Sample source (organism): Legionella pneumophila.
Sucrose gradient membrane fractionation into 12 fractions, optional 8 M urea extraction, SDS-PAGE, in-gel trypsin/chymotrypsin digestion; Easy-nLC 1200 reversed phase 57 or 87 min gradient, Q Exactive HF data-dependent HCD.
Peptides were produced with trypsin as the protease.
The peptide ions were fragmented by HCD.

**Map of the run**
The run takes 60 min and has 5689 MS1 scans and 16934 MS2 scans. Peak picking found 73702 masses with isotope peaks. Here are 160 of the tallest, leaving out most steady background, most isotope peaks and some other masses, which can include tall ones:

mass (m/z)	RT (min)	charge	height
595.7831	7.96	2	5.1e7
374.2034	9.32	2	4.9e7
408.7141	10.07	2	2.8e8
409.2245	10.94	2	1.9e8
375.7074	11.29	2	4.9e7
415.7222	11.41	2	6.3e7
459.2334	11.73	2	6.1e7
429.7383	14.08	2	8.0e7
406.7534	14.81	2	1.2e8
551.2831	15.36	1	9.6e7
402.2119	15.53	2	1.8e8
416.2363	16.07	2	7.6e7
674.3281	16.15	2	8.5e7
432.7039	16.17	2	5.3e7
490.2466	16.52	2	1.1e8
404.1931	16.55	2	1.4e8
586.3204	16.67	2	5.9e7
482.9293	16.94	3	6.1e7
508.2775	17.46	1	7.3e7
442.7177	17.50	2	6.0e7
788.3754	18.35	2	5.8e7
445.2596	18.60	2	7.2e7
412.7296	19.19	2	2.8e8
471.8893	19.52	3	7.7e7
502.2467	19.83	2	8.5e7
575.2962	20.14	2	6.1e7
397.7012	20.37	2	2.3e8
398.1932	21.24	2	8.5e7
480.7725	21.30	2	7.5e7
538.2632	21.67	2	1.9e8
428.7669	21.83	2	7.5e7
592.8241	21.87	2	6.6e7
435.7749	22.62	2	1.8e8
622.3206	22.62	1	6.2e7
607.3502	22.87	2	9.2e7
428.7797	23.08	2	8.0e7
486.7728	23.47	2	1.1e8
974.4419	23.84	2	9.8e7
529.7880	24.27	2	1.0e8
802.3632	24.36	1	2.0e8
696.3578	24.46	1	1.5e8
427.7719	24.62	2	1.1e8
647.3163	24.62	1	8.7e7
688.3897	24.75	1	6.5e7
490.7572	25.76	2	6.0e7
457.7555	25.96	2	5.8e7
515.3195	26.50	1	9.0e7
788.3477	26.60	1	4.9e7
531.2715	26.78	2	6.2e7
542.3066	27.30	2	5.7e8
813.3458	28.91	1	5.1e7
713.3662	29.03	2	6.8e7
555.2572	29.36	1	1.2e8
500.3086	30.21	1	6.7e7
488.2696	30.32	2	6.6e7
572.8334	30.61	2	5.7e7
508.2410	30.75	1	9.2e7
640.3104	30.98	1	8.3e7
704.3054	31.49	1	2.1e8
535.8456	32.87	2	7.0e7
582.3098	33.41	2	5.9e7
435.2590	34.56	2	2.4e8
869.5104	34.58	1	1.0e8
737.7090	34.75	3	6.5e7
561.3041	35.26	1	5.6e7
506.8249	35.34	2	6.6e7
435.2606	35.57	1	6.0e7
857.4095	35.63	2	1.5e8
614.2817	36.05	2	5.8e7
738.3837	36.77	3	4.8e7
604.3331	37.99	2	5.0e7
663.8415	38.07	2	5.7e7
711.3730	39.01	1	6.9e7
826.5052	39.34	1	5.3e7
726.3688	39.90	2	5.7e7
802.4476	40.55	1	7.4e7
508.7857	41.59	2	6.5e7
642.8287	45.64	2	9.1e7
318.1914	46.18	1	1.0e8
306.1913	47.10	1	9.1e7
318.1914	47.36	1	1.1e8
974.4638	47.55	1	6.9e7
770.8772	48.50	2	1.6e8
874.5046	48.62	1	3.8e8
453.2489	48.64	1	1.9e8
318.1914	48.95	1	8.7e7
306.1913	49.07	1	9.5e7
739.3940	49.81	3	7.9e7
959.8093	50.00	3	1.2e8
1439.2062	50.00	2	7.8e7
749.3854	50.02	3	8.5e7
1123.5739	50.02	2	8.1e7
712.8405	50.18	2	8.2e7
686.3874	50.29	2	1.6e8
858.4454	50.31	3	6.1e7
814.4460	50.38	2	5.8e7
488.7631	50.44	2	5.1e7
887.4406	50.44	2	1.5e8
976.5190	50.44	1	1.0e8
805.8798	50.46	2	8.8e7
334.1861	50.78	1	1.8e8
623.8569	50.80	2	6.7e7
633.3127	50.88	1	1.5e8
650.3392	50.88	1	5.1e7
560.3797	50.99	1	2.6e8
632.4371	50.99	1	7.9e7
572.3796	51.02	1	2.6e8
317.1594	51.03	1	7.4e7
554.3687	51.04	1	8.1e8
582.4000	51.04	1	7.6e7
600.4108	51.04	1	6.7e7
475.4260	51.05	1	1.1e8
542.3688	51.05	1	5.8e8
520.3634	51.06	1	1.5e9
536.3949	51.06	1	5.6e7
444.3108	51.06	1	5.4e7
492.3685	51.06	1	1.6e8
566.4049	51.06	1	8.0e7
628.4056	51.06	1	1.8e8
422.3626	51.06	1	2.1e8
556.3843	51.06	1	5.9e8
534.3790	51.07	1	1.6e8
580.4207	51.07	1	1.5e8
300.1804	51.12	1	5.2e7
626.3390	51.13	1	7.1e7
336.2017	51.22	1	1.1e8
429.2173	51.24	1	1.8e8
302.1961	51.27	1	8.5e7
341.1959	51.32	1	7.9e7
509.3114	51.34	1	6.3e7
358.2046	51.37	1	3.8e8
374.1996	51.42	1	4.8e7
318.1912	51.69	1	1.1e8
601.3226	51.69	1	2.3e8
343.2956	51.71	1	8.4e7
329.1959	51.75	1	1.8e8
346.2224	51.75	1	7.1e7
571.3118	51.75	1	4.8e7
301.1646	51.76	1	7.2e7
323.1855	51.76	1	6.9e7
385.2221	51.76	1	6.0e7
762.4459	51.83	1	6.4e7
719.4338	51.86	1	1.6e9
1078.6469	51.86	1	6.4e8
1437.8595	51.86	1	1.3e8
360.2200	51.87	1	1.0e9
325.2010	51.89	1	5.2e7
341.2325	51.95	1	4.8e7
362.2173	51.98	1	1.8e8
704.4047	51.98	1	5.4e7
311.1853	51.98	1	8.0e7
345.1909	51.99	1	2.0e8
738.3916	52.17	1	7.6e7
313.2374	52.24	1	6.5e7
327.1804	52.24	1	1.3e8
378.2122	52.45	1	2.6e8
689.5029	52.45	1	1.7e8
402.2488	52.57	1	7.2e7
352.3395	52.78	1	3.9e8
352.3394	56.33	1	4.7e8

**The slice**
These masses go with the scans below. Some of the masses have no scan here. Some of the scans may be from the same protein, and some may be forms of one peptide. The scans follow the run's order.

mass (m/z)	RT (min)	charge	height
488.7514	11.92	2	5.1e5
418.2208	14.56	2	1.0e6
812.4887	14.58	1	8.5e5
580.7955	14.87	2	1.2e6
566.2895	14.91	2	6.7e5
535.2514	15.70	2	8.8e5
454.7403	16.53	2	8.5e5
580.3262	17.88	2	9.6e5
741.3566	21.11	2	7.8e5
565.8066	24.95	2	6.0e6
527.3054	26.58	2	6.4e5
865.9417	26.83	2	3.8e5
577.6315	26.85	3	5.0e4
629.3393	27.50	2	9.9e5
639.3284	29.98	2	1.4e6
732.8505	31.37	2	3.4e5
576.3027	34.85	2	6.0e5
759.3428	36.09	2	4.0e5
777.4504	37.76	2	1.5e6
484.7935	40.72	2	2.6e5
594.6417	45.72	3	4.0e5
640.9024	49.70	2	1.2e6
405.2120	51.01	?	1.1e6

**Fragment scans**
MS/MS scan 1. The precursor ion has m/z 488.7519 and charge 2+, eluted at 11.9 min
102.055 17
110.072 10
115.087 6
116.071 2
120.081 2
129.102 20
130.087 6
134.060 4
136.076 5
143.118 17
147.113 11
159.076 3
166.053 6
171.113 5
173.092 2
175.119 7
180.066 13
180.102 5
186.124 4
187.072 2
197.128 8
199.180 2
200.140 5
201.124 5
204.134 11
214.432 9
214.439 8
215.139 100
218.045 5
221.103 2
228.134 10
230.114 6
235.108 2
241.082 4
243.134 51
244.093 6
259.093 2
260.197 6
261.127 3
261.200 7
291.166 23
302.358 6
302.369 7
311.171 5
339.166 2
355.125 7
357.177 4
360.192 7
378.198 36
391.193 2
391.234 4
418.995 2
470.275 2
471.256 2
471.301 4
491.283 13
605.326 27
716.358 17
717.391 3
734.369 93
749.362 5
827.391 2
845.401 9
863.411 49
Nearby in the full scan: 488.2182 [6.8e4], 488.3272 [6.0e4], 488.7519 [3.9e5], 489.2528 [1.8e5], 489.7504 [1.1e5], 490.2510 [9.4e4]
Rank 1: LEENLSSGK
Match confidence: 99%
Ions assigned:
102.055 17 E immonium
110.072 10 n/a
115.087 6 n/a
116.071 2 n/a
120.081 2 n/a
129.102 20 y1-H2O
130.087 6 y1-NH3
134.060 4 n/a
136.076 5 n/a
143.118 17 n/a
147.113 11 y1
159.076 3 n/a
166.053 6 n/a
171.113 5 n/a
173.092 2 n/a
175.119 7 n/a
180.066 13 n/a
180.102 5 n/a
186.124 4 y2-H2O
187.072 2 n/a
197.128 8 n/a
199.180 2 n/a
200.140 5 internal NL-CO
201.124 5 internal LS
204.134 11 y2
214.432 9 n/a
214.439 8 n/a
215.139 100 a2
218.045 5 n/a
221.103 2 n/a
228.134 10 internal NL
230.114 6 n/a
235.108 2 n/a
241.082 4 internal EE-H2O
243.134 51 b2
244.093 6 internal EN
259.093 2 internal EE
260.197 6 n/a
261.127 3 n/a
261.200 7 n/a
291.166 23 y3
302.358 6 n/a
302.369 7 n/a
311.171 5 n/a
339.166 2 internal ENL-H2O
355.125 7 n/a
357.177 4 internal ENL
360.192 7 y4-H2O
378.198 36 y4
391.193 2 n/a
391.234 4 n/a
418.995 2 n/a
470.275 2 n/a
471.256 2 n/a
471.301 4 n/a
491.283 13 y5
605.326 27 y6
716.358 17 y7-H2O
717.391 3 n/a
734.369 93 y7
749.362 5 n/a
827.391 2 n/a
845.401 9 y8-H2O
863.411 49 y8

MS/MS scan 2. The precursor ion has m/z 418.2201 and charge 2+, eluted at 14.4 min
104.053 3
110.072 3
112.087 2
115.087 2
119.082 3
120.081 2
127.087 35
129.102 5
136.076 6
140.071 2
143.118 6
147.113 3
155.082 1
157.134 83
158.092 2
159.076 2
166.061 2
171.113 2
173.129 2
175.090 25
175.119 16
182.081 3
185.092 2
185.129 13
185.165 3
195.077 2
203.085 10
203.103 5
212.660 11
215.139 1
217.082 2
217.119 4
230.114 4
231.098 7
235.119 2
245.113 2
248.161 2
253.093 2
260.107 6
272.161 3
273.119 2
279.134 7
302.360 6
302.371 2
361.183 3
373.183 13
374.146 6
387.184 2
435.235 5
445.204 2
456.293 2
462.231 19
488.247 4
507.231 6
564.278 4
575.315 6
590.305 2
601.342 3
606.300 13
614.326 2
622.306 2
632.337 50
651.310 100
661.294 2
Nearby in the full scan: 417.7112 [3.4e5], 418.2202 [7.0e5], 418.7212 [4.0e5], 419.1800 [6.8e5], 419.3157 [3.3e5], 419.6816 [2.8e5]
Rank 1: AISERPY
Match confidence: 95%
Ions assigned:
104.053 3 n/a
110.072 3 n/a
112.087 2 R-NH3 immonium
115.087 2 n/a
119.082 3 n/a
120.081 2 n/a
127.087 35 n/a
129.102 5 n/a
136.076 6 Y immonium
140.071 2 n/a
143.118 6 n/a
147.113 3 n/a
155.082 1 n/a
157.134 83 a2
158.092 2 n/a
159.076 2 n/a
166.061 2 n/a
171.113 2 n/a
173.129 2 n/a
175.090 25 n/a
175.119 16 n/a
182.081 3 y1
185.092 2 n/a
185.129 13 b2
185.165 3 n/a
195.077 2 n/a
203.085 10 n/a
203.103 5 n/a
212.660 11 n/a
215.139 1 n/a
217.082 2 internal SE
217.119 4 n/a
230.114 4 n/a
231.098 7 n/a
235.119 2 n/a
245.113 2 n/a
248.161 2 n/a
253.093 2 n/a
260.107 6 n/a
272.161 3 b3
273.119 2 n/a
279.134 7 y2
302.360 6 n/a
302.371 2 n/a
361.183 3 n/a
373.183 13 internal SER
374.146 6 n/a
387.184 2 n/a
435.235 5 y3
445.204 2 n/a
456.293 2 n/a
462.231 19 n/a
488.247 4 n/a
507.231 6 n/a
564.278 4 y4
575.315 6 n/a
590.305 2 n/a
601.342 3 n/a
606.300 13 n/a
614.326 2 n/a
622.306 2 n/a
632.337 50 n/a
651.310 100 y5
661.294 2 n/a

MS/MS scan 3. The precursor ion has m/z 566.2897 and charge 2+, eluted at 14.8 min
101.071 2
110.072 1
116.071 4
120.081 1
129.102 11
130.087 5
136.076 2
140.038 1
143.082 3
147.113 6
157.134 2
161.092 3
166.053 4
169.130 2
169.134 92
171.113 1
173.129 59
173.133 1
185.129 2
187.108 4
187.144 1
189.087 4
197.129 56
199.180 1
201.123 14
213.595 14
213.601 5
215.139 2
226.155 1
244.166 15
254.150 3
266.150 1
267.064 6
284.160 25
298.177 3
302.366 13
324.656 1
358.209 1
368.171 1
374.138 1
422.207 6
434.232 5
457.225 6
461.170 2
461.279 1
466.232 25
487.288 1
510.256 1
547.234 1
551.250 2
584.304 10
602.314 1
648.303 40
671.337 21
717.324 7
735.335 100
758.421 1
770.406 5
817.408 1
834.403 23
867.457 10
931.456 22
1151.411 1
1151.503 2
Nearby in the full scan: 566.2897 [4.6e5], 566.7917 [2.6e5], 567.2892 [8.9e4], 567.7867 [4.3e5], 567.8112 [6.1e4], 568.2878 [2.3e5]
Rank 1: SIPVSPEM(ox)QK
Match confidence: 99%
Ions assigned:
101.071 2 Q immonium
110.072 1 n/a
116.071 4 n/a
120.081 1 n/a
129.102 11 y1-H2O
130.087 5 y1-NH3
136.076 2 n/a
140.038 1 n/a
143.082 3 n/a
147.113 6 y1
157.134 2 n/a
161.092 3 n/a
166.053 4 n/a
169.130 2 n/a
169.134 92 internal PV-CO
171.113 1 n/a
173.129 59 a2
173.133 1 n/a
185.129 2 n/a
187.108 4 internal VS
187.144 1 n/a
189.087 4 n/a
197.129 56 internal PV
199.180 1 n/a
201.123 14 b2
213.595 14 n/a
213.601 5 n/a
215.139 2 n/a
226.155 1 n/a
244.166 15 n/a
254.150 3 n/a
266.150 1 internal PVS-H2O
267.064 6 n/a
284.160 25 internal PVS
298.177 3 b3
302.366 13 n/a
324.656 1 y5²⁺
358.209 1 y3-CH4SO
368.171 1 y6²⁺
374.138 1 internal PEM(ox)
422.207 6 y3
434.232 5 y8-CH4SO²⁺
457.225 6 y8-H2O²⁺
461.170 2 internal SPEM(ox)
461.279 1 n/a
466.232 25 y8²⁺
487.288 1 n/a
510.256 1 internal PVSPE
547.234 1 n/a
551.250 2 y4
584.304 10 y5-CH4SO
602.314 1 n/a
648.303 40 y5
671.337 21 y6-CH4SO
717.324 7 y6-H2O
735.335 100 y6
758.421 1 n/a
770.406 5 y7-CH4SO
817.408 1 n/a
834.403 23 y7
867.457 10 y8-CH4SO
931.456 22 y8
1151.411 1 n/a
1151.503 2 n/a

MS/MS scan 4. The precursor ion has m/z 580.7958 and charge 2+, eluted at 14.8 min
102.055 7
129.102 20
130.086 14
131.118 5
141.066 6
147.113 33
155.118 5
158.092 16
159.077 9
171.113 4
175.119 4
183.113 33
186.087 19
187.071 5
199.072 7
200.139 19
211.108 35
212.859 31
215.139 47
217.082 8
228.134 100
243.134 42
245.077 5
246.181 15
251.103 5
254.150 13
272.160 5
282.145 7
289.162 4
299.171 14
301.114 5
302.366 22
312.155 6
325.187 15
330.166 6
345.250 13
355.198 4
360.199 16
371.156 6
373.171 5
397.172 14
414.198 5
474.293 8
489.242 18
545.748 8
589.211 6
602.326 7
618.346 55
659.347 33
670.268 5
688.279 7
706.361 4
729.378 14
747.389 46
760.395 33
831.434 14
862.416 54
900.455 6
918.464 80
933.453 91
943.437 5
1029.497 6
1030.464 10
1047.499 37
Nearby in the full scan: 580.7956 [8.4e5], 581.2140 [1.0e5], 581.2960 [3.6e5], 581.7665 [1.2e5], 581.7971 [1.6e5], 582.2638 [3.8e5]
Rank 1: LNADEGSEVVK
Match confidence: 99%
Ions assigned:
102.055 7 E immonium
129.102 20 y1-H2O
130.086 14 y1-NH3
131.118 5 n/a
141.066 6 n/a
147.113 33 y1
155.118 5 n/a
158.092 16 internal NA-CO
159.077 9 internal AD-CO
171.113 4 n/a
175.119 4 n/a
183.113 33 n/a
186.087 19 internal NA
187.071 5 internal AD
199.072 7 internal SE-H2O
200.139 19 a2
211.108 35 b2-NH3
212.859 31 n/a
215.139 47 n/a
217.082 8 internal SE
228.134 100 b2
243.134 42 n/a
245.077 5 internal DE
246.181 15 y2
251.103 5 n/a
254.150 13 n/a
272.160 5 y5-H2O²⁺
282.145 7 b3-NH3
289.162 4 n/a
299.171 14 b3
301.114 5 internal NAD
302.366 22 n/a
312.155 6 n/a
325.187 15 n/a
330.166 6 n/a
345.250 13 y3
355.198 4 n/a
360.199 16 n/a
371.156 6 n/a
373.171 5 internal GSEV
397.172 14 b4-NH3
414.198 5 b4
474.293 8 y4
489.242 18 n/a
545.748 8 n/a
589.211 6 n/a
602.326 7 n/a
618.346 55 y6
659.347 33 n/a
670.268 5 b7-NH3
688.279 7 n/a
706.361 4 n/a
729.378 14 y7-H2O
747.389 46 y7
760.395 33 n/a
831.434 14 n/a
862.416 54 y8
900.455 6 n/a
918.464 80 n/a
933.453 91 y9
943.437 5 n/a
1029.497 6 n/a
1030.464 10 y10-NH3
1047.499 37 y10

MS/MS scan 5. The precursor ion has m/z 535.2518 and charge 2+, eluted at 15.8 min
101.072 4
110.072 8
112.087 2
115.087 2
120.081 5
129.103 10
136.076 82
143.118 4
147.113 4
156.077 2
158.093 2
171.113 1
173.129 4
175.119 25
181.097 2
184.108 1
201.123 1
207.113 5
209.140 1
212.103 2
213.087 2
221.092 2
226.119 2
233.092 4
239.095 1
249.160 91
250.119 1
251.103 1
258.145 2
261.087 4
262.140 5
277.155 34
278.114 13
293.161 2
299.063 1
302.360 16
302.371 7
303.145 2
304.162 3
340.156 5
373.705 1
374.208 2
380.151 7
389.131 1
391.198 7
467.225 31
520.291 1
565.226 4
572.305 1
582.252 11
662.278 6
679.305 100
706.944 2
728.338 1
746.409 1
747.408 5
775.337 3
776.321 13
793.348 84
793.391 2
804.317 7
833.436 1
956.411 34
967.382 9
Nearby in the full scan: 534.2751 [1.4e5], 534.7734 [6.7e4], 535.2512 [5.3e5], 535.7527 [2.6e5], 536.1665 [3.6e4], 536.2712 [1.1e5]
Rank 1: IYNPDYER
Match confidence: 99%
Ions assigned:
101.072 4 n/a
110.072 8 n/a
112.087 2 R-NH3 immonium
115.087 2 n/a
120.081 5 n/a
129.103 10 n/a
136.076 82 Y immonium
143.118 4 n/a
147.113 4 n/a
156.077 2 n/a
158.093 2 y1-NH3
171.113 1 n/a
173.129 4 n/a
175.119 25 y1
181.097 2 n/a
184.108 1 internal NP-CO
201.123 1 n/a
207.113 5 n/a
209.140 1 n/a
212.103 2 internal NP
213.087 2 internal PD
221.092 2 n/a
226.119 2 n/a
233.092 4 n/a
239.095 1 n/a
249.160 91 a2
250.119 1 internal YN-CO
251.103 1 n/a
258.145 2 n/a
261.087 4 n/a
262.140 5 n/a
277.155 34 b2
278.114 13 internal YN
293.161 2 n/a
299.063 1 n/a
302.360 16 n/a
302.371 7 n/a
303.145 2 n/a
304.162 3 y2
340.156 5 y5²⁺
373.705 1 n/a
374.208 2 n/a
380.151 7 n/a
389.131 1 n/a
391.198 7 b3
467.225 31 y3
520.291 1 n/a
565.226 4 y4-NH3
572.305 1 n/a
582.252 11 y4
662.278 6 y5-NH3
679.305 100 y5
706.944 2 n/a
728.338 1 n/a
746.409 1 n/a
747.408 5 n/a
775.337 3 y6-H2O
776.321 13 y6-NH3
793.348 84 y6
793.391 2 n/a
804.317 7 n/a
833.436 1 n/a
956.411 34 y7
967.382 9 n/a

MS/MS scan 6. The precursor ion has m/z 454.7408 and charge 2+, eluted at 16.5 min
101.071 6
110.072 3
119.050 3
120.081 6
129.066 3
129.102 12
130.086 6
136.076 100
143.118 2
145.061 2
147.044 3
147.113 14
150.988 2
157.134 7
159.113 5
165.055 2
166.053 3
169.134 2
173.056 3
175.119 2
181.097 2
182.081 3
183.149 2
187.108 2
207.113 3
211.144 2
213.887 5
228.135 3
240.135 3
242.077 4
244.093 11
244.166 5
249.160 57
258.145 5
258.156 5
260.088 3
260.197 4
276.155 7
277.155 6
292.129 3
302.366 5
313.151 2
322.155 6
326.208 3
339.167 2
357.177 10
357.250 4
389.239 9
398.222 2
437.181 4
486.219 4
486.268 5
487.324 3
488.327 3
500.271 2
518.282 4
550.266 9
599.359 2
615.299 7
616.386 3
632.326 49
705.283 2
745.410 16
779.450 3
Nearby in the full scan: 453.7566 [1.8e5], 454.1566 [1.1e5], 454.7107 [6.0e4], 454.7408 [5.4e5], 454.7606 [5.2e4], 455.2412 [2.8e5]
Rank 1: YINELEK
Match confidence: 99%
Ions assigned:
101.071 6 n/a
110.072 3 n/a
119.050 3 n/a
120.081 6 n/a
129.066 3 n/a
129.102 12 y1-H2O
130.086 6 y1-NH3
136.076 100 Y immonium
143.118 2 n/a
145.061 2 n/a
147.044 3 n/a
147.113 14 y1
150.988 2 n/a
157.134 7 n/a
159.113 5 n/a
165.055 2 n/a
166.053 3 n/a
169.134 2 n/a
173.056 3 n/a
175.119 2 n/a
181.097 2 n/a
182.081 3 n/a
183.149 2 n/a
187.108 2 n/a
207.113 3 n/a
211.144 2 n/a
213.887 5 n/a
228.135 3 internal IN
240.135 3 n/a
242.077 4 n/a
244.093 11 internal NE
244.166 5 n/a
249.160 57 a2
258.145 5 y2-H2O
258.156 5 n/a
260.088 3 n/a
260.197 4 n/a
276.155 7 y2
277.155 6 b2
292.129 3 n/a
302.366 5 n/a
313.151 2 n/a
322.155 6 n/a
326.208 3 n/a
339.167 2 internal INE-H2O
357.177 10 internal INE
357.250 4 n/a
389.239 9 y3
398.222 2 n/a
437.181 4 n/a
486.219 4 internal NELE
486.268 5 n/a
487.324 3 n/a
488.327 3 n/a
500.271 2 y4-H2O
518.282 4 y4
550.266 9 n/a
599.359 2 n/a
615.299 7 y5-NH3
616.386 3 n/a
632.326 49 y5
705.283 2 n/a
745.410 16 y6
779.450 3 n/a

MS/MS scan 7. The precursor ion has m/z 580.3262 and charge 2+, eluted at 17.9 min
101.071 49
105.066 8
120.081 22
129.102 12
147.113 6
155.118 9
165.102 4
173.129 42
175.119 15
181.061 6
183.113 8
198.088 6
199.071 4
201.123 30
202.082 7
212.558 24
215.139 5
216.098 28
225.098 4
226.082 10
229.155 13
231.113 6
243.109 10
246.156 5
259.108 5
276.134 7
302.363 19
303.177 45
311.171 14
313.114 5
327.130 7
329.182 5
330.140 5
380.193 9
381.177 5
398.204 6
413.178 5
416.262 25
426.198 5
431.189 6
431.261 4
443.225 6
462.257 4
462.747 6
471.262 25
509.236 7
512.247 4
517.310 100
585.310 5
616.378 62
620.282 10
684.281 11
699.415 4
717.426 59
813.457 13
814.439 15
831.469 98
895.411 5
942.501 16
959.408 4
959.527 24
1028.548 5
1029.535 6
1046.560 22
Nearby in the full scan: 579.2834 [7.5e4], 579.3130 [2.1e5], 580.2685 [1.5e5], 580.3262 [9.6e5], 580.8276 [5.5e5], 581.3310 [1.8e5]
Rank 1: LSQNTVTIGAR
Match confidence: 99%
Ions assigned:
101.071 49 Q immonium
105.066 8 n/a
120.081 22 n/a
129.102 12 n/a
147.113 6 n/a
155.118 9 n/a
165.102 4 n/a
173.129 42 a2
175.119 15 y1
181.061 6 n/a
183.113 8 b2-H2O
198.088 6 internal SQ-H2O
199.071 4 n/a
201.123 30 b2
202.082 7 n/a
212.558 24 n/a
215.139 5 internal TI
216.098 28 internal SQ
225.098 4 n/a
226.082 10 n/a
229.155 13 n/a
231.113 6 n/a
243.109 10 internal QN
246.156 5 y2
259.108 5 n/a
276.134 7 n/a
302.363 19 n/a
303.177 45 y3
311.171 14 b3-H2O
313.114 5 n/a
327.130 7 n/a
329.182 5 b3
330.140 5 internal SQN
380.193 9 n/a
381.177 5 n/a
398.204 6 n/a
413.178 5 n/a
416.262 25 y4
426.198 5 b4-NH3
431.189 6 internal SQNT
431.261 4 n/a
443.225 6 b4
462.257 4 n/a
462.747 6 n/a
471.262 25 y9-H2O²⁺
509.236 7 n/a
512.247 4 n/a
517.310 100 y5
585.310 5 n/a
616.378 62 y6
620.282 10 n/a
684.281 11 n/a
699.415 4 y7-H2O
717.426 59 y7
813.457 13 y8-H2O
814.439 15 y8-NH3
831.469 98 y8
895.411 5 n/a
942.501 16 y9-NH3
959.408 4 n/a
959.527 24 y9
1028.548 5 y10-H2O
1029.535 6 y10-NH3
1046.560 22 y10

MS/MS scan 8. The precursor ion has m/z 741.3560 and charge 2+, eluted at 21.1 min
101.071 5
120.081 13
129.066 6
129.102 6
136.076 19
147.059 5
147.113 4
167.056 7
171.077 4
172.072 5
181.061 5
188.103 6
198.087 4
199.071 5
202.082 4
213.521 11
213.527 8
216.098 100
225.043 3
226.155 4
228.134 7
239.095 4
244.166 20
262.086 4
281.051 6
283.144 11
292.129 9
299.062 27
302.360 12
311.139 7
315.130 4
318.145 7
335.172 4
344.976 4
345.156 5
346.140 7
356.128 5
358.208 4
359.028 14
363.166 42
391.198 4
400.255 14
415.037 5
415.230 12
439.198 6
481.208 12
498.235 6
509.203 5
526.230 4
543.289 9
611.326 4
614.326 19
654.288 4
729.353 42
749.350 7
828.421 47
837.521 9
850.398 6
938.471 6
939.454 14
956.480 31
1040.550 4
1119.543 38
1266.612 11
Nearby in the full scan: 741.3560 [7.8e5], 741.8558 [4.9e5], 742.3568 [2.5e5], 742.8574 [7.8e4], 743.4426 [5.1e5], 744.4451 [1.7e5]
Rank 1: TNFYQVDAQGNPK
Match confidence: 99%
Ions assigned:
101.071 5 Q immonium
120.081 13 F immonium
129.066 6 n/a
129.102 6 y1-H2O
136.076 19 Y immonium
147.059 5 n/a
147.113 4 y1
167.056 7 n/a
171.077 4 n/a
172.072 5 internal GN
181.061 5 n/a
188.103 6 a2
198.087 4 b2-H2O
199.071 5 b2-NH3
202.082 4 n/a
213.521 11 n/a
213.527 8 n/a
216.098 100 b2
225.043 3 n/a
226.155 4 y2-H2O
228.134 7 internal QV
239.095 4 n/a
244.166 20 y2
262.086 4 n/a
281.051 6 n/a
283.144 11 internal FY-CO
292.129 9 internal YQ
299.062 27 n/a
302.360 12 n/a
311.139 7 internal FY
315.130 4 internal DAQ
318.145 7 n/a
335.172 4 a3
344.976 4 n/a
345.156 5 b3-H2O
346.140 7 b3-NH3
356.128 5 n/a
358.208 4 y3
359.028 14 n/a
363.166 42 b3
391.198 4 internal YQV
400.255 14 n/a
415.037 5 n/a
415.230 12 y4
439.198 6 internal FYQ
481.208 12 n/a
498.235 6 a4
509.203 5 b4-NH3
526.230 4 b4
543.289 9 y5
611.326 4 n/a
614.326 19 y6
654.288 4 b5
729.353 42 y7
749.350 7 n/a
828.421 47 y8
837.521 9 n/a
850.398 6 n/a
938.471 6 y9-H2O
939.454 14 y9-NH3
956.480 31 y9
1040.550 4 n/a
1119.543 38 y10
1266.612 11 y11

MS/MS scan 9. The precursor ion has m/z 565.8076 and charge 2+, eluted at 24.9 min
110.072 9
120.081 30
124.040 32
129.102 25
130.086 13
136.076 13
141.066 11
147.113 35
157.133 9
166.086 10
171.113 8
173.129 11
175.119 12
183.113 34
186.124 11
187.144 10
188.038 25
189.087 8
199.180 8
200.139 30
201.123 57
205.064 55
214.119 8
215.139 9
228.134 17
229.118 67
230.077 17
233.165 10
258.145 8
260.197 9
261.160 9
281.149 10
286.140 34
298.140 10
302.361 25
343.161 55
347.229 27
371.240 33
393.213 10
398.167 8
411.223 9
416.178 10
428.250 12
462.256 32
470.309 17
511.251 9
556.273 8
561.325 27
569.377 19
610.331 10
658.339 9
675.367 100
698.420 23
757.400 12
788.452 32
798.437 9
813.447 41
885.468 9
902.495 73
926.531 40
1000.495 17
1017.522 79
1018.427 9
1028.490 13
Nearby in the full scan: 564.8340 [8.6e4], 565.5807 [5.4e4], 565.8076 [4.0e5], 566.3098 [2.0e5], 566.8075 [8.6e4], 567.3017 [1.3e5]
Rank 1: IDNINVDSIK
Match confidence: 99%
Ions assigned:
110.072 9 n/a
120.081 30 n/a
124.040 32 n/a
129.102 25 y1-H2O
130.086 13 y1-NH3
136.076 13 n/a
141.066 11 n/a
147.113 35 y1
157.133 9 n/a
166.086 10 n/a
171.113 8 n/a
173.129 11 n/a
175.119 12 n/a
183.113 34 n/a
186.124 11 internal NV-CO
187.144 10 n/a
188.038 25 n/a
189.087 8 n/a
199.180 8 n/a
200.139 30 internal NI-CO
201.123 57 a2
205.064 55 n/a
214.119 8 internal NV
215.139 9 n/a
228.134 17 internal NI
229.118 67 b2
230.077 17 internal DN
233.165 10 n/a
258.145 8 n/a
260.197 9 y2
261.160 9 n/a
281.149 10 n/a
286.140 34 n/a
298.140 10 n/a
302.361 25 n/a
343.161 55 b3
347.229 27 y3
371.240 33 n/a
393.213 10 n/a
398.167 8 n/a
411.223 9 n/a
416.178 10 internal NVDS
428.250 12 n/a
462.256 32 y4
470.309 17 n/a
511.251 9 n/a
556.273 8 n/a
561.325 27 y5
569.377 19 n/a
610.331 10 n/a
658.339 9 y6-NH3
675.367 100 y6
698.420 23 n/a
757.400 12 n/a
788.452 32 y7
798.437 9 n/a
813.447 41 n/a
885.468 9 y8-NH3
902.495 73 y8
926.531 40 n/a
1000.495 17 y9-NH3
1017.522 79 y9
1018.427 9 n/a
1028.490 13 n/a

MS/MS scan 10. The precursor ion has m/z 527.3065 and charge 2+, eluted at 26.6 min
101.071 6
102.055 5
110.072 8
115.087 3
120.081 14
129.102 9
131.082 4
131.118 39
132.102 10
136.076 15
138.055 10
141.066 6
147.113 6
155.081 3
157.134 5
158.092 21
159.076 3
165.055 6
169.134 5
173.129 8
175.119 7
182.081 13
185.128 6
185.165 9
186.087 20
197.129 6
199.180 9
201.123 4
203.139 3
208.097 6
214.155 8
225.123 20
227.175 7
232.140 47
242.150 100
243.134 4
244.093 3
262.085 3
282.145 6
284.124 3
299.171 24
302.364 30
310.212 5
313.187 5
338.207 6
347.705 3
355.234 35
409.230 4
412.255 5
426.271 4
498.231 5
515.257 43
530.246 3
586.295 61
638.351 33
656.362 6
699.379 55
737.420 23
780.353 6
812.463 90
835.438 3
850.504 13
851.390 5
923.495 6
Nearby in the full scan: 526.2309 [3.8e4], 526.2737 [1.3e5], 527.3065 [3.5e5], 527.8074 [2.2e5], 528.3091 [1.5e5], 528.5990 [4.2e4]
Rank 1: LQLIAPADGR
Match confidence: 99%
Ions assigned:
101.071 6 Q immonium
102.055 5 n/a
110.072 8 n/a
115.087 3 n/a
120.081 14 n/a
129.102 9 n/a
131.082 4 n/a
131.118 39 n/a
132.102 10 n/a
136.076 15 n/a
138.055 10 n/a
141.066 6 n/a
147.113 6 n/a
155.081 3 n/a
157.134 5 internal IA-CO
158.092 21 y1-NH3
159.076 3 n/a
165.055 6 n/a
169.134 5 n/a
173.129 8 n/a
175.119 7 y1
182.081 13 n/a
185.128 6 internal IA
185.165 9 n/a
186.087 20 n/a
197.129 6 n/a
199.180 9 internal LI-CO
201.123 4 n/a
203.139 3 n/a
208.097 6 n/a
214.155 8 a2
225.123 20 b2-NH3
227.175 7 internal LI
232.140 47 y2
242.150 100 b2
243.134 4 n/a
244.093 3 internal ADG
262.085 3 n/a
282.145 6 n/a
284.124 3 internal PAD
299.171 24 n/a
302.364 30 n/a
310.212 5 n/a
313.187 5 n/a
338.207 6 b3-NH3
347.705 3 n/a
355.234 35 b3
409.230 4 n/a
412.255 5 n/a
426.271 4 internal QLIA
498.231 5 y5-NH3
515.257 43 y5
530.246 3 n/a
586.295 61 y6
638.351 33 n/a
656.362 6 n/a
699.379 55 y7
737.420 23 n/a
780.353 6 n/a
812.463 90 y8
835.438 3 n/a
850.504 13 n/a
851.390 5 n/a
923.495 6 y9-NH3

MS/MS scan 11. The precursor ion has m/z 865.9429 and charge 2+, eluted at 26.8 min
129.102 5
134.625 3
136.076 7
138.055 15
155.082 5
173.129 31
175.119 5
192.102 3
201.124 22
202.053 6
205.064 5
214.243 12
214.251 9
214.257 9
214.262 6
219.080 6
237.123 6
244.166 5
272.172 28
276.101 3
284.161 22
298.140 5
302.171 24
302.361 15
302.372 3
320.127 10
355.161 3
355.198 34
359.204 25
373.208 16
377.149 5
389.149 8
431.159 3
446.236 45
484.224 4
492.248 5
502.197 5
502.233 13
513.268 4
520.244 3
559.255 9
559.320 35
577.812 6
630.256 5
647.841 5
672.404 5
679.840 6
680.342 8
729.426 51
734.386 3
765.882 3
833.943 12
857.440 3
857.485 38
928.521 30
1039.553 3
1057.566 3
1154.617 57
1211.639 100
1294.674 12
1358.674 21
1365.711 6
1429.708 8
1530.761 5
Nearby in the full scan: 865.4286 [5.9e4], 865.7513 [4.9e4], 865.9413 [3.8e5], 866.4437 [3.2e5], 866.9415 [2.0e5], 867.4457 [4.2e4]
Rank 1: SITAM(ox)GPEAQGLISSPR
Match confidence: 99%
Ions assigned:
129.102 5 n/a
134.625 3 n/a
136.076 7 n/a
138.055 15 n/a
155.082 5 internal GP
173.129 31 a2
175.119 5 y1
192.102 3 n/a
201.124 22 b2
202.053 6 n/a
205.064 5 internal M(ox)G
214.243 12 n/a
214.251 9 n/a
214.257 9 n/a
214.262 6 n/a
219.080 6 internal AM(ox)
237.123 6 n/a
244.166 5 n/a
272.172 28 y2
276.101 3 internal AM(ox)G
284.161 22 b3-H2O
298.140 5 internal PEA
302.171 24 b3
302.361 15 n/a
302.372 3 n/a
320.127 10 internal TAM(ox)
355.161 3 internal GPEA
355.198 34 b4-H2O
359.204 25 y3
373.208 16 b4
377.149 5 internal TAM(ox)G
389.149 8 n/a
431.159 3 internal M(ox)GPE
446.236 45 y4
484.224 4 n/a
492.248 5 a5
502.197 5 n/a
502.233 13 b5-H2O
513.268 4 b6-CH4SO
520.244 3 b5
559.255 9 b6-H2O
559.320 35 y5
577.812 6 y11²⁺
630.256 5 n/a
647.841 5 y13-CH4SO²⁺
672.404 5 y6
679.840 6 y13²⁺
680.342 8 y13²⁺ isotope
729.426 51 y7
734.386 3 n/a
765.882 3 y15²⁺
833.943 12 precursor-CH4SO²⁺
857.440 3 n/a
857.485 38 y8
928.521 30 y9
1039.553 3 y10-H2O
1057.566 3 y10
1154.617 57 y11
1211.639 100 y12
1294.674 12 y13-CH4SO
1358.674 21 y13
1365.711 6 y14-CH4SO
1429.708 8 y14
1530.761 5 y15

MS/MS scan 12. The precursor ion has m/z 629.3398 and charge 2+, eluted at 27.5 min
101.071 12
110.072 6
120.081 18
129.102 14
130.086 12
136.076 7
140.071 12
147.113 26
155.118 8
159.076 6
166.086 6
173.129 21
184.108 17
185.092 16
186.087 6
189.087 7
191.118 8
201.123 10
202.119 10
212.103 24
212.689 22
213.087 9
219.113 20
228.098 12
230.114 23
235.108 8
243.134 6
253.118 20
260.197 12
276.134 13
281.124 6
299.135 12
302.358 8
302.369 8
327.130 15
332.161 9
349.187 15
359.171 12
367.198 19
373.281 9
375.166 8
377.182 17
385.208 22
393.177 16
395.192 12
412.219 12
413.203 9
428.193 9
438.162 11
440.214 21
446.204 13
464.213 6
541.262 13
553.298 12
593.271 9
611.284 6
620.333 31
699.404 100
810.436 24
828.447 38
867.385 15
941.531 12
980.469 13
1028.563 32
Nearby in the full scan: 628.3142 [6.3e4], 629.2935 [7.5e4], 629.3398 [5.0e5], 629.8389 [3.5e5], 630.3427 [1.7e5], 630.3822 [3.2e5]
Rank 1: QTSIEPNDLIK
Match confidence: 99%
Ions assigned:
101.071 12 a1
110.072 6 n/a
120.081 18 n/a
129.102 14 y1-H2O
130.086 12 y1-NH3
136.076 7 n/a
140.071 12 n/a
147.113 26 y1
155.118 8 n/a
159.076 6 n/a
166.086 6 n/a
173.129 21 internal SI-CO
184.108 17 n/a
185.092 16 n/a
186.087 6 n/a
189.087 7 internal TS
191.118 8 n/a
201.123 10 internal SI
202.119 10 a2
212.103 24 b2-H2O
212.689 22 n/a
213.087 9 b2-NH3
219.113 20 n/a
228.098 12 n/a
230.114 23 b2
235.108 8 n/a
243.134 6 internal IE
253.118 20 n/a
260.197 12 y2
276.134 13 n/a
281.124 6 n/a
299.135 12 b3-H2O
302.358 8 n/a
302.369 8 n/a
327.130 15 internal PND
332.161 9 n/a
349.187 15 n/a
359.171 12 n/a
367.198 19 n/a
373.281 9 y3
375.166 8 n/a
377.182 17 n/a
385.208 22 n/a
393.177 16 n/a
395.192 12 n/a
412.219 12 b4-H2O
413.203 9 b4-NH3
428.193 9 n/a
438.162 11 n/a
440.214 21 internal PNDL
446.204 13 n/a
464.213 6 n/a
541.262 13 b5-H2O
553.298 12 internal PNDLI
593.271 9 n/a
611.284 6 n/a
620.333 31 precursor-H2O²⁺
699.404 100 y6
810.436 24 y7-H2O
828.447 38 y7
867.385 15 b8-H2O
941.531 12 y8
980.469 13 b9-H2O
1028.563 32 y9

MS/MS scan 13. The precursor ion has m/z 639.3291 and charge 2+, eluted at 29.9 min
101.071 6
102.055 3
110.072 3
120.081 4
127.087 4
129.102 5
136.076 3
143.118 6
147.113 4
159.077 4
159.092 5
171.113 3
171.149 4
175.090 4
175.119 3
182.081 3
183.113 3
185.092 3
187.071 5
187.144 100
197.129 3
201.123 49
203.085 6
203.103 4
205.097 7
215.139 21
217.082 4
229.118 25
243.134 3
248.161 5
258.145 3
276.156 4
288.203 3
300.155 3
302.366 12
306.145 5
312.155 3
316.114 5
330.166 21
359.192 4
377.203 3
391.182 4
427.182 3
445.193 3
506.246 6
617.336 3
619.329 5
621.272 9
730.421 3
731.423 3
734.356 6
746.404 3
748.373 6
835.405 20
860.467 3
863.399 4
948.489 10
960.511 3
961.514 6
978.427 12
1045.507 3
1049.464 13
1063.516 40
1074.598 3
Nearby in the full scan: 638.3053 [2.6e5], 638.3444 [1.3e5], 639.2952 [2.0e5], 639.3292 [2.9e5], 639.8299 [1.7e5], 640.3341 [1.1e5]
Rank 1: TIDISEIEETK
Match confidence: 99%
Ions assigned:
101.071 6 n/a
102.055 3 E immonium
110.072 3 n/a
120.081 4 n/a
127.087 4 n/a
129.102 5 y1-H2O
136.076 3 n/a
143.118 6 n/a
147.113 4 y1
159.077 4 n/a
159.092 5 n/a
171.113 3 n/a
171.149 4 n/a
175.090 4 n/a
175.119 3 n/a
182.081 3 n/a
183.113 3 internal IS-H2O
185.092 3 n/a
187.071 5 n/a
187.144 100 a2
197.129 3 b2-H2O
201.123 49 internal IS
203.085 6 n/a
203.103 4 n/a
205.097 7 n/a
215.139 21 b2
217.082 4 internal SE
229.118 25 internal ID
243.134 3 internal EI
248.161 5 y2
258.145 3 n/a
276.156 4 n/a
288.203 3 n/a
300.155 3 n/a
302.366 12 n/a
306.145 5 n/a
312.155 3 b3-H2O
316.114 5 n/a
330.166 21 b3
359.192 4 y3-H2O
377.203 3 y3
391.182 4 n/a
427.182 3 n/a
445.193 3 internal DISE
506.246 6 y4
617.336 3 n/a
619.329 5 y5
621.272 9 n/a
730.421 3 n/a
731.423 3 n/a
734.356 6 n/a
746.404 3 n/a
748.373 6 y6
835.405 20 y7
860.467 3 n/a
863.399 4 n/a
948.489 10 y8
960.511 3 n/a
961.514 6 n/a
978.427 12 n/a
1045.507 3 y9-H2O
1049.464 13 n/a
1063.516 40 y9
1074.598 3 n/a

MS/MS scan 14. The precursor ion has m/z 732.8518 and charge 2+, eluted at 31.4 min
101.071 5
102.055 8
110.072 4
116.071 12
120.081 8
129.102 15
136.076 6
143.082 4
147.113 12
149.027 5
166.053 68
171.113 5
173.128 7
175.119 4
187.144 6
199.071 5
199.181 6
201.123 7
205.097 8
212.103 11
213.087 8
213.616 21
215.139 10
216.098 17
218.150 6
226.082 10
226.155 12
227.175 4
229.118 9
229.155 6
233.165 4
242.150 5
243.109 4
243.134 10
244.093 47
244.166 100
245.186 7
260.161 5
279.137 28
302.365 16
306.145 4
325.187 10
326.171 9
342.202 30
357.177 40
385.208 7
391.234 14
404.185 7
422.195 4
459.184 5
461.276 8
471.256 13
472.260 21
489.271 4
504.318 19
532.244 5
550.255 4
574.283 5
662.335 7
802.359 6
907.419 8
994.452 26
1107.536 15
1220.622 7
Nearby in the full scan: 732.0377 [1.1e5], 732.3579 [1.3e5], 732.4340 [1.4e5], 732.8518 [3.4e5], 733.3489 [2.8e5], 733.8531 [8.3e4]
Rank 1: NELLSNMTDEVAK picked at isotope +1
Match confidence: 90%
Ions assigned:
101.071 5 n/a
102.055 8 E immonium
110.072 4 n/a
116.071 12 n/a
120.081 8 n/a
129.102 15 y1-H2O
136.076 6 n/a
143.082 4 n/a
147.113 12 y1
149.027 5 n/a
166.053 68 n/a
171.113 5 n/a
173.128 7 n/a
175.119 4 n/a
187.144 6 n/a
199.071 5 n/a
199.181 6 n/a
201.123 7 y2-NH3
205.097 8 n/a
212.103 11 n/a
213.087 8 n/a
213.616 21 n/a
215.139 10 n/a
216.098 17 a2
218.150 6 y2
226.082 10 b2-H2O
226.155 12 n/a
227.175 4 n/a
229.118 9 n/a
229.155 6 n/a
233.165 4 n/a
242.150 5 n/a
243.109 4 n/a
243.134 10 n/a
244.093 47 b2
244.166 100 n/a
245.186 7 n/a
260.161 5 n/a
279.137 28 n/a
302.365 16 n/a
306.145 4 n/a
325.187 10 n/a
326.171 9 n/a
342.202 30 n/a
357.177 40 b3
385.208 7 n/a
391.234 14 n/a
404.185 7 n/a
422.195 4 n/a
459.184 5 n/a
461.276 8 n/a
471.256 13 n/a
472.260 21 n/a
489.271 4 n/a
504.318 19 n/a
532.244 5 n/a
550.255 4 n/a
574.283 5 n/a
662.335 7 y6
802.359 6 n/a
907.419 8 y8
994.452 26 y9
1107.536 15 y10
1220.622 7 y11

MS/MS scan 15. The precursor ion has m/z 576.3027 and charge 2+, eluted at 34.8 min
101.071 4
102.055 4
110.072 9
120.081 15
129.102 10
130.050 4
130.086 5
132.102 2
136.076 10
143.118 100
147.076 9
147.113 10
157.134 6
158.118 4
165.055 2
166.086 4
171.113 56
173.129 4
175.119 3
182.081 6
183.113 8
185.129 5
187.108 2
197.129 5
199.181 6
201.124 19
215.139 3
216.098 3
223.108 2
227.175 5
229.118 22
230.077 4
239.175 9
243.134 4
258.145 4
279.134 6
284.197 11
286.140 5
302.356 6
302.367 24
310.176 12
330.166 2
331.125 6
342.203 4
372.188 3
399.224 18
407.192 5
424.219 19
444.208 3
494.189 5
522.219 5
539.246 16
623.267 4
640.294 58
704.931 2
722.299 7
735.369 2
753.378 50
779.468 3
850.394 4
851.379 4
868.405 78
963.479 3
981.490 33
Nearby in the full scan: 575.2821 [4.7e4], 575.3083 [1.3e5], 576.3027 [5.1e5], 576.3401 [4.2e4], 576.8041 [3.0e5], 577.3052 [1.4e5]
Rank 1: GLLDITDNYK
Match confidence: 99%
Ions assigned:
101.071 4 n/a
102.055 4 n/a
110.072 9 n/a
120.081 15 n/a
129.102 10 y1-H2O
130.050 4 n/a
130.086 5 y1-NH3
132.102 2 n/a
136.076 10 Y immonium
143.118 100 a2
147.076 9 n/a
147.113 10 y1
157.134 6 n/a
158.118 4 n/a
165.055 2 n/a
166.086 4 n/a
171.113 56 b2
173.129 4 n/a
175.119 3 n/a
182.081 6 n/a
183.113 8 n/a
185.129 5 n/a
187.108 2 n/a
197.129 5 internal IT-H2O
199.181 6 internal LL-CO
201.124 19 internal LD-CO
215.139 3 internal IT
216.098 3 n/a
223.108 2 n/a
227.175 5 internal LL
229.118 22 internal LD
230.077 4 internal DN
239.175 9 n/a
243.134 4 n/a
258.145 4 n/a
279.134 6 n/a
284.197 11 b3
286.140 5 n/a
302.356 6 n/a
302.367 24 n/a
310.176 12 y2
330.166 2 internal DIT
331.125 6 internal TDN
342.203 4 internal LLD
372.188 3 n/a
399.224 18 b4
407.192 5 y3-NH3
424.219 19 y3
444.208 3 internal ITDN
494.189 5 internal TDNY
522.219 5 y4-NH3
539.246 16 y4
623.267 4 y5-NH3
640.294 58 y5
704.931 2 n/a
722.299 7 n/a
735.369 2 y6-H2O
753.378 50 y6
779.468 3 n/a
850.394 4 y7-H2O
851.379 4 y7-NH3
868.405 78 y7
963.479 3 y8-H2O
981.490 33 y8

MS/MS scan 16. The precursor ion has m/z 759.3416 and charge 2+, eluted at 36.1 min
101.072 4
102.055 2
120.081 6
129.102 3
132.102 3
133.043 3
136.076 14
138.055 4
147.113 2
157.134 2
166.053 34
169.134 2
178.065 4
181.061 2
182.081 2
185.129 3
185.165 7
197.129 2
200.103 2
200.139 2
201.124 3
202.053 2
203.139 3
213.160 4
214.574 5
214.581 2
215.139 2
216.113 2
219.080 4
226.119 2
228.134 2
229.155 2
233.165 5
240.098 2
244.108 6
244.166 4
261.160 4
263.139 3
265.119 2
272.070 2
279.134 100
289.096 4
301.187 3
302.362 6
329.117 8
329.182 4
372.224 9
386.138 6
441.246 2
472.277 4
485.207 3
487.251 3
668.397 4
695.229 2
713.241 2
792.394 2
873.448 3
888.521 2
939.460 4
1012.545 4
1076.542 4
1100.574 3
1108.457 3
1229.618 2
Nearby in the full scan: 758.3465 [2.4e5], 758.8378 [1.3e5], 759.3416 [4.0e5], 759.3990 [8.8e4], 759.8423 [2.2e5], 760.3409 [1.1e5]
Rank 1: unknown

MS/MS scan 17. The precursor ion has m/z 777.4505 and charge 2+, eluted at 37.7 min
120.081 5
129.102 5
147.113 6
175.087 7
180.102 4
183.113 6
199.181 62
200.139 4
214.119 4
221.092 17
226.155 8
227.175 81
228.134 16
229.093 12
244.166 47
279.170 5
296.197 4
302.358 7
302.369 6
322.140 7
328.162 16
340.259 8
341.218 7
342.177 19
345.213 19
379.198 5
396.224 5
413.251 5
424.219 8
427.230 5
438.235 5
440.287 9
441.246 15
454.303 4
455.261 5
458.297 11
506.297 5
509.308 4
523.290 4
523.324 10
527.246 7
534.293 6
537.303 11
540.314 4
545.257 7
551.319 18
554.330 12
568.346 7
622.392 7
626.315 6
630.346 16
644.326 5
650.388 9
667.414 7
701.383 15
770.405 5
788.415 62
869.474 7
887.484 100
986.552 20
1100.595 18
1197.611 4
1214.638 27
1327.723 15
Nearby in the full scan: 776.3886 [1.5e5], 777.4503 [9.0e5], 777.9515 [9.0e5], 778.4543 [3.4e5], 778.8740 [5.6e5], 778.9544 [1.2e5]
Rank 1: ILLNNVVSAGDLTPK
Match confidence: 99%
Ions assigned:
120.081 5 n/a
129.102 5 y1-H2O
147.113 6 y1
175.087 7 n/a
180.102 4 n/a
183.113 6 n/a
199.181 62 a2
200.139 4 internal LN-CO
214.119 4 internal NV
221.092 17 n/a
226.155 8 y2-H2O
227.175 81 b2
228.134 16 internal LN
229.093 12 internal NN
244.166 47 y2
279.170 5 n/a
296.197 4 n/a
302.358 7 n/a
302.369 6 n/a
322.140 7 n/a
328.162 16 internal NNV
340.259 8 b3
341.218 7 internal LLN
342.177 19 internal LNN
345.213 19 y3
379.198 5 n/a
396.224 5 n/a
413.251 5 n/a
424.219 8 n/a
427.230 5 internal NNVV
438.235 5 n/a
440.287 9 y4-H2O
441.246 15 internal LNNV
454.303 4 b4
455.261 5 internal LLNN
458.297 11 y4
506.297 5 n/a
509.308 4 n/a
523.290 4 n/a
523.324 10 n/a
527.246 7 n/a
534.293 6 n/a
537.303 11 n/a
540.314 4 n/a
545.257 7 n/a
551.319 18 b5-NH3
554.330 12 n/a
568.346 7 b5
622.392 7 n/a
626.315 6 n/a
630.346 16 y6
644.326 5 n/a
650.388 9 b6-NH3
667.414 7 b6
701.383 15 y7
770.405 5 y8-H2O
788.415 62 y8
869.474 7 y9-H2O
887.484 100 y9
986.552 20 y10
1100.595 18 y11
1197.611 4 y12-NH3
1214.638 27 y12
1327.723 15 y13

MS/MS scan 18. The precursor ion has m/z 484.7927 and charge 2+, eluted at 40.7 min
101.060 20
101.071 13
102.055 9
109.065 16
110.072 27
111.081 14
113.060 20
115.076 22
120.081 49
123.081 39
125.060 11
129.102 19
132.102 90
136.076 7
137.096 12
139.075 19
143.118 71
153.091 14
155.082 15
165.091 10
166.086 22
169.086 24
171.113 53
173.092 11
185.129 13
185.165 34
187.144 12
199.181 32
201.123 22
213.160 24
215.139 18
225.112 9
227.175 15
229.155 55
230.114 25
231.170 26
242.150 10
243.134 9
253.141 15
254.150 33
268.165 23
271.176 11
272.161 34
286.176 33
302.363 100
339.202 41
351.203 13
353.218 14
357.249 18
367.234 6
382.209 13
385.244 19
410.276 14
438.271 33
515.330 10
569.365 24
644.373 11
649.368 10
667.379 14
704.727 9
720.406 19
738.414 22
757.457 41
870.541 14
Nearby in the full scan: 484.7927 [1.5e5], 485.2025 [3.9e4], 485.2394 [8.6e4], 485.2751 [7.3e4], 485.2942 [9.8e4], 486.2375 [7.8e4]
Rank 1: GLTQPGIAVL
Match confidence: 99%
Ions assigned:
101.060 20 n/a
101.071 13 Q immonium
102.055 9 n/a
109.065 16 n/a
110.072 27 n/a
111.081 14 n/a
113.060 20 n/a
115.076 22 n/a
120.081 49 n/a
123.081 39 n/a
125.060 11 n/a
129.102 19 n/a
132.102 90 y1
136.076 7 n/a
137.096 12 n/a
139.075 19 n/a
143.118 71 a2
153.091 14 n/a
155.082 15 n/a
165.091 10 n/a
166.086 22 n/a
169.086 24 n/a
171.113 53 b2
173.092 11 n/a
185.129 13 n/a
185.165 34 n/a
187.144 12 n/a
199.181 32 n/a
201.123 22 n/a
213.160 24 y2-H2O
215.139 18 n/a
225.112 9 n/a
227.175 15 n/a
229.155 55 n/a
230.114 25 n/a
231.170 26 y2
242.150 10 internal GIA
243.134 9 n/a
253.141 15 n/a
254.150 33 b3-H2O
268.165 23 internal PGI
271.176 11 n/a
272.161 34 b3
286.176 33 n/a
302.363 100 n/a
339.202 41 internal PGIA
351.203 13 n/a
353.218 14 n/a
357.249 18 n/a
367.234 6 n/a
382.209 13 b4-H2O
385.244 19 n/a
410.276 14 n/a
438.271 33 internal PGIAV
515.330 10 n/a
569.365 24 y6
644.373 11 n/a
649.368 10 b7-H2O
667.379 14 b7
704.727 9 n/a
720.406 19 b8-H2O
738.414 22 b8
757.457 41 n/a
870.541 14 n/a

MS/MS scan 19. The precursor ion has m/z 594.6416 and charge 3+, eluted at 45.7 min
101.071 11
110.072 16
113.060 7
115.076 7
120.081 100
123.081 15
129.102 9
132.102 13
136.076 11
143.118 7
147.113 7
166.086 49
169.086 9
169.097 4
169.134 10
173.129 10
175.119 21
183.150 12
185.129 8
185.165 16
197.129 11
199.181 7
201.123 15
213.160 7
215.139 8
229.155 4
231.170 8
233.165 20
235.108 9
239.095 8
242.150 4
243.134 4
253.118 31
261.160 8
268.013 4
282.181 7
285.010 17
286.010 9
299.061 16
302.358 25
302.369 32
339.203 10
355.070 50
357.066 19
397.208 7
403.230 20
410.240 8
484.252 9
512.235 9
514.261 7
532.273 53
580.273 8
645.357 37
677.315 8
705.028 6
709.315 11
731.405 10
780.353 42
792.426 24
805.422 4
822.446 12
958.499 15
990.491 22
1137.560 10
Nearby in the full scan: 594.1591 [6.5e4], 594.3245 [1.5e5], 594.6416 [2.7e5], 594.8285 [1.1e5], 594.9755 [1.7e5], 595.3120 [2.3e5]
Rank 1: DDVLHEAPIFIEIDR
Match confidence: 99%
Ions assigned:
101.071 11 n/a
110.072 16 H immonium
113.060 7 n/a
115.076 7 n/a
120.081 100 F immonium
123.081 15 n/a
129.102 9 n/a
132.102 13 n/a
136.076 11 n/a
143.118 7 n/a
147.113 7 n/a
166.086 49 n/a
169.086 9 n/a
169.097 4 n/a
169.134 10 n/a
173.129 10 n/a
175.119 21 y1
183.150 12 n/a
185.129 8 n/a
185.165 16 n/a
197.129 11 n/a
199.181 7 n/a
201.123 15 n/a
213.160 7 n/a
215.139 8 n/a
229.155 4 n/a
231.170 8 n/a
233.165 20 n/a
235.108 9 n/a
239.095 8 n/a
242.150 4 n/a
243.134 4 n/a
253.118 31 n/a
261.160 8 n/a
268.013 4 n/a
282.181 7 internal API
285.010 17 n/a
286.010 9 n/a
299.061 16 n/a
302.358 25 n/a
302.369 32 n/a
339.203 10 n/a
355.070 50 n/a
357.066 19 n/a
397.208 7 n/a
403.230 20 y3
410.240 8 n/a
484.252 9 n/a
512.235 9 n/a
514.261 7 y4-H2O
532.273 53 y4
580.273 8 b5
645.357 37 y5
677.315 8 n/a
705.028 6 n/a
709.315 11 b6
731.405 10 n/a
780.353 42 b7
792.426 24 y6
805.422 4 n/a
822.446 12 n/a
958.499 15 n/a
990.491 22 b9
1137.560 10 b10

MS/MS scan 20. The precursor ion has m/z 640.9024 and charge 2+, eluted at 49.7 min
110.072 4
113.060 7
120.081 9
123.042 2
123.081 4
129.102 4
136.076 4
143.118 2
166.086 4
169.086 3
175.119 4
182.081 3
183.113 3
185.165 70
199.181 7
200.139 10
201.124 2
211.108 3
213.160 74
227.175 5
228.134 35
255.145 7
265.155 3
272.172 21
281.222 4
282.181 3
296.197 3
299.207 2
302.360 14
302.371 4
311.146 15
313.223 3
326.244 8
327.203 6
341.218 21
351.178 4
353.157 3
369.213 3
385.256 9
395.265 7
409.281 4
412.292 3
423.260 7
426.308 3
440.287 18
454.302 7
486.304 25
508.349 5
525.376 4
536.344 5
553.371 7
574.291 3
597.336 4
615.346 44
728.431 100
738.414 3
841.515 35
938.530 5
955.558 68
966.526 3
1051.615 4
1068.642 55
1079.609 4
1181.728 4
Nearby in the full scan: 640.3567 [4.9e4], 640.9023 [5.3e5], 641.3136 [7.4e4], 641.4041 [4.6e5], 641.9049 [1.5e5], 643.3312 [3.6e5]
Rank 1: VLLNILETLPR
Match confidence: 99%
Ions assigned:
110.072 4 n/a
113.060 7 n/a
120.081 9 n/a
123.042 2 n/a
123.081 4 n/a
129.102 4 n/a
136.076 4 n/a
143.118 2 n/a
166.086 4 n/a
169.086 3 n/a
175.119 4 y1
182.081 3 n/a
183.113 3 n/a
185.165 70 a2
199.181 7 internal LL-CO
200.139 10 internal LN-CO
201.124 2 n/a
211.108 3 n/a
213.160 74 b2
227.175 5 internal LL
228.134 35 internal LN
255.145 7 y2-NH3
265.155 3 n/a
272.172 21 y2
281.222 4 n/a
282.181 3 n/a
296.197 3 n/a
299.207 2 n/a
302.360 14 n/a
302.371 4 n/a
311.146 15 n/a
313.223 3 n/a
326.244 8 b3
327.203 6 n/a
341.218 21 internal LLN
351.178 4 n/a
353.157 3 n/a
369.213 3 n/a
385.256 9 y3
395.265 7 n/a
409.281 4 n/a
412.292 3 a4
423.260 7 b4-NH3
426.308 3 n/a
440.287 18 b4
454.302 7 internal LLNI
486.304 25 y4
508.349 5 n/a
525.376 4 a5
536.344 5 b5-NH3
553.371 7 b5
574.291 3 n/a
597.336 4 y5-H2O
615.346 44 y5
728.431 100 y6
738.414 3 n/a
841.515 35 y7
938.530 5 y8-NH3
955.558 68 y8
966.526 3 n/a
1051.615 4 y9-NH3
1068.642 55 y9
1079.609 4 n/a
1181.728 4 y10

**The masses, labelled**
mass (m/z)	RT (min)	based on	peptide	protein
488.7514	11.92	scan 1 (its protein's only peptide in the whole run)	LEENLSSGK	Sugar porter family MFS transporter (A0AAN5T0M0) (rests on one peptide)
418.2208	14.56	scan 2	AISERPY	NAD-glutamate dehydrogenase (A0A378K5B9)
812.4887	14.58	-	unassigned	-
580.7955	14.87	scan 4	LNADEGSEVVK	Efflux RND transporter periplasmic adaptor subunit (A0AAN5Q124)
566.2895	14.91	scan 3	SIPVSPEM(ox)QK	NAD-glutamate dehydrogenase (A0A378K5B9)
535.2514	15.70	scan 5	IYNPDYER	NAD-glutamate dehydrogenase (A0A378K5B9)
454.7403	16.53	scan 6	YINELEK	NAD-glutamate dehydrogenase (A0A378K5B9)
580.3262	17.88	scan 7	LSQNTVTIGAR	Efflux RND transporter periplasmic adaptor subunit (A0AAN5Q124)
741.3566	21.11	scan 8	TNFYQVDAQGNPK	NAD-glutamate dehydrogenase (A0A378K5B9)
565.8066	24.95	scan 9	IDNINVDSIK	Thioesterase domain-containing protein (A0AAN2UY02)
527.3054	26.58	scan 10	LQLIAPADGR	Efflux RND transporter periplasmic adaptor subunit (A0AAN5Q124)
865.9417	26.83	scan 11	SITAM(ox)GPEAQGLISSPR	NAD-glutamate dehydrogenase (A0A378K5B9)
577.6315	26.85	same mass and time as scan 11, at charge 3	SITAM(ox)GPEAQGLISSPR	NAD-glutamate dehydrogenase (A0A378K5B9)
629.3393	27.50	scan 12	QTSIEPNDLIK	NAD-glutamate dehydrogenase (A0A378K5B9)
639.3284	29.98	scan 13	TIDISEIEETK	NAD-glutamate dehydrogenase (A0A378K5B9)
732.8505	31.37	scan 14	NELLSNMTDEVAK picked at isotope +1	NAD-glutamate dehydrogenase (A0A378K5B9)
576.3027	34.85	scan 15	GLLDITDNYK	NAD-glutamate dehydrogenase (A0A378K5B9)
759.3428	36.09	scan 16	unassigned	-
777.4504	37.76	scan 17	ILLNNVVSAGDLTPK	NAD-glutamate dehydrogenase (A0A378K5B9)
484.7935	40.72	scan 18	GLTQPGIAVL	NAD-glutamate dehydrogenase (A0A378K5B9)
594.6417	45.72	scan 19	DDVLHEAPIFIEIDR	NAD-glutamate dehydrogenase (A0A378K5B9)
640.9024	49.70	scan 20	VLLNILETLPR	NAD-glutamate dehydrogenase (A0A378K5B9)
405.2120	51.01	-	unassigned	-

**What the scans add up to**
- Scans 2, 3, 5, 6, 8, 11, 12, 13, 14, 15, 17, 18, 19 and 20: 14 peptides of NAD-glutamate dehydrogenase (gdhB_2, A0A378K5B9). These scans cover residues 79-86, 153-167, 215-225, 277-293, 373-383, 598-604, 761-773, 883-892, 1063-1072, 1078-1088, 1182-1196, 1199-1211, 1241-1247 and 1273-1282 of its 1625 residues.
- Scans 4, 7 and 10: 3 peptides of Efflux RND transporter periplasmic adaptor subunit (JBK99_10345, A0AAN5Q124). These scans cover residues 69-79, 150-159 and 288-298 of its 338 residues.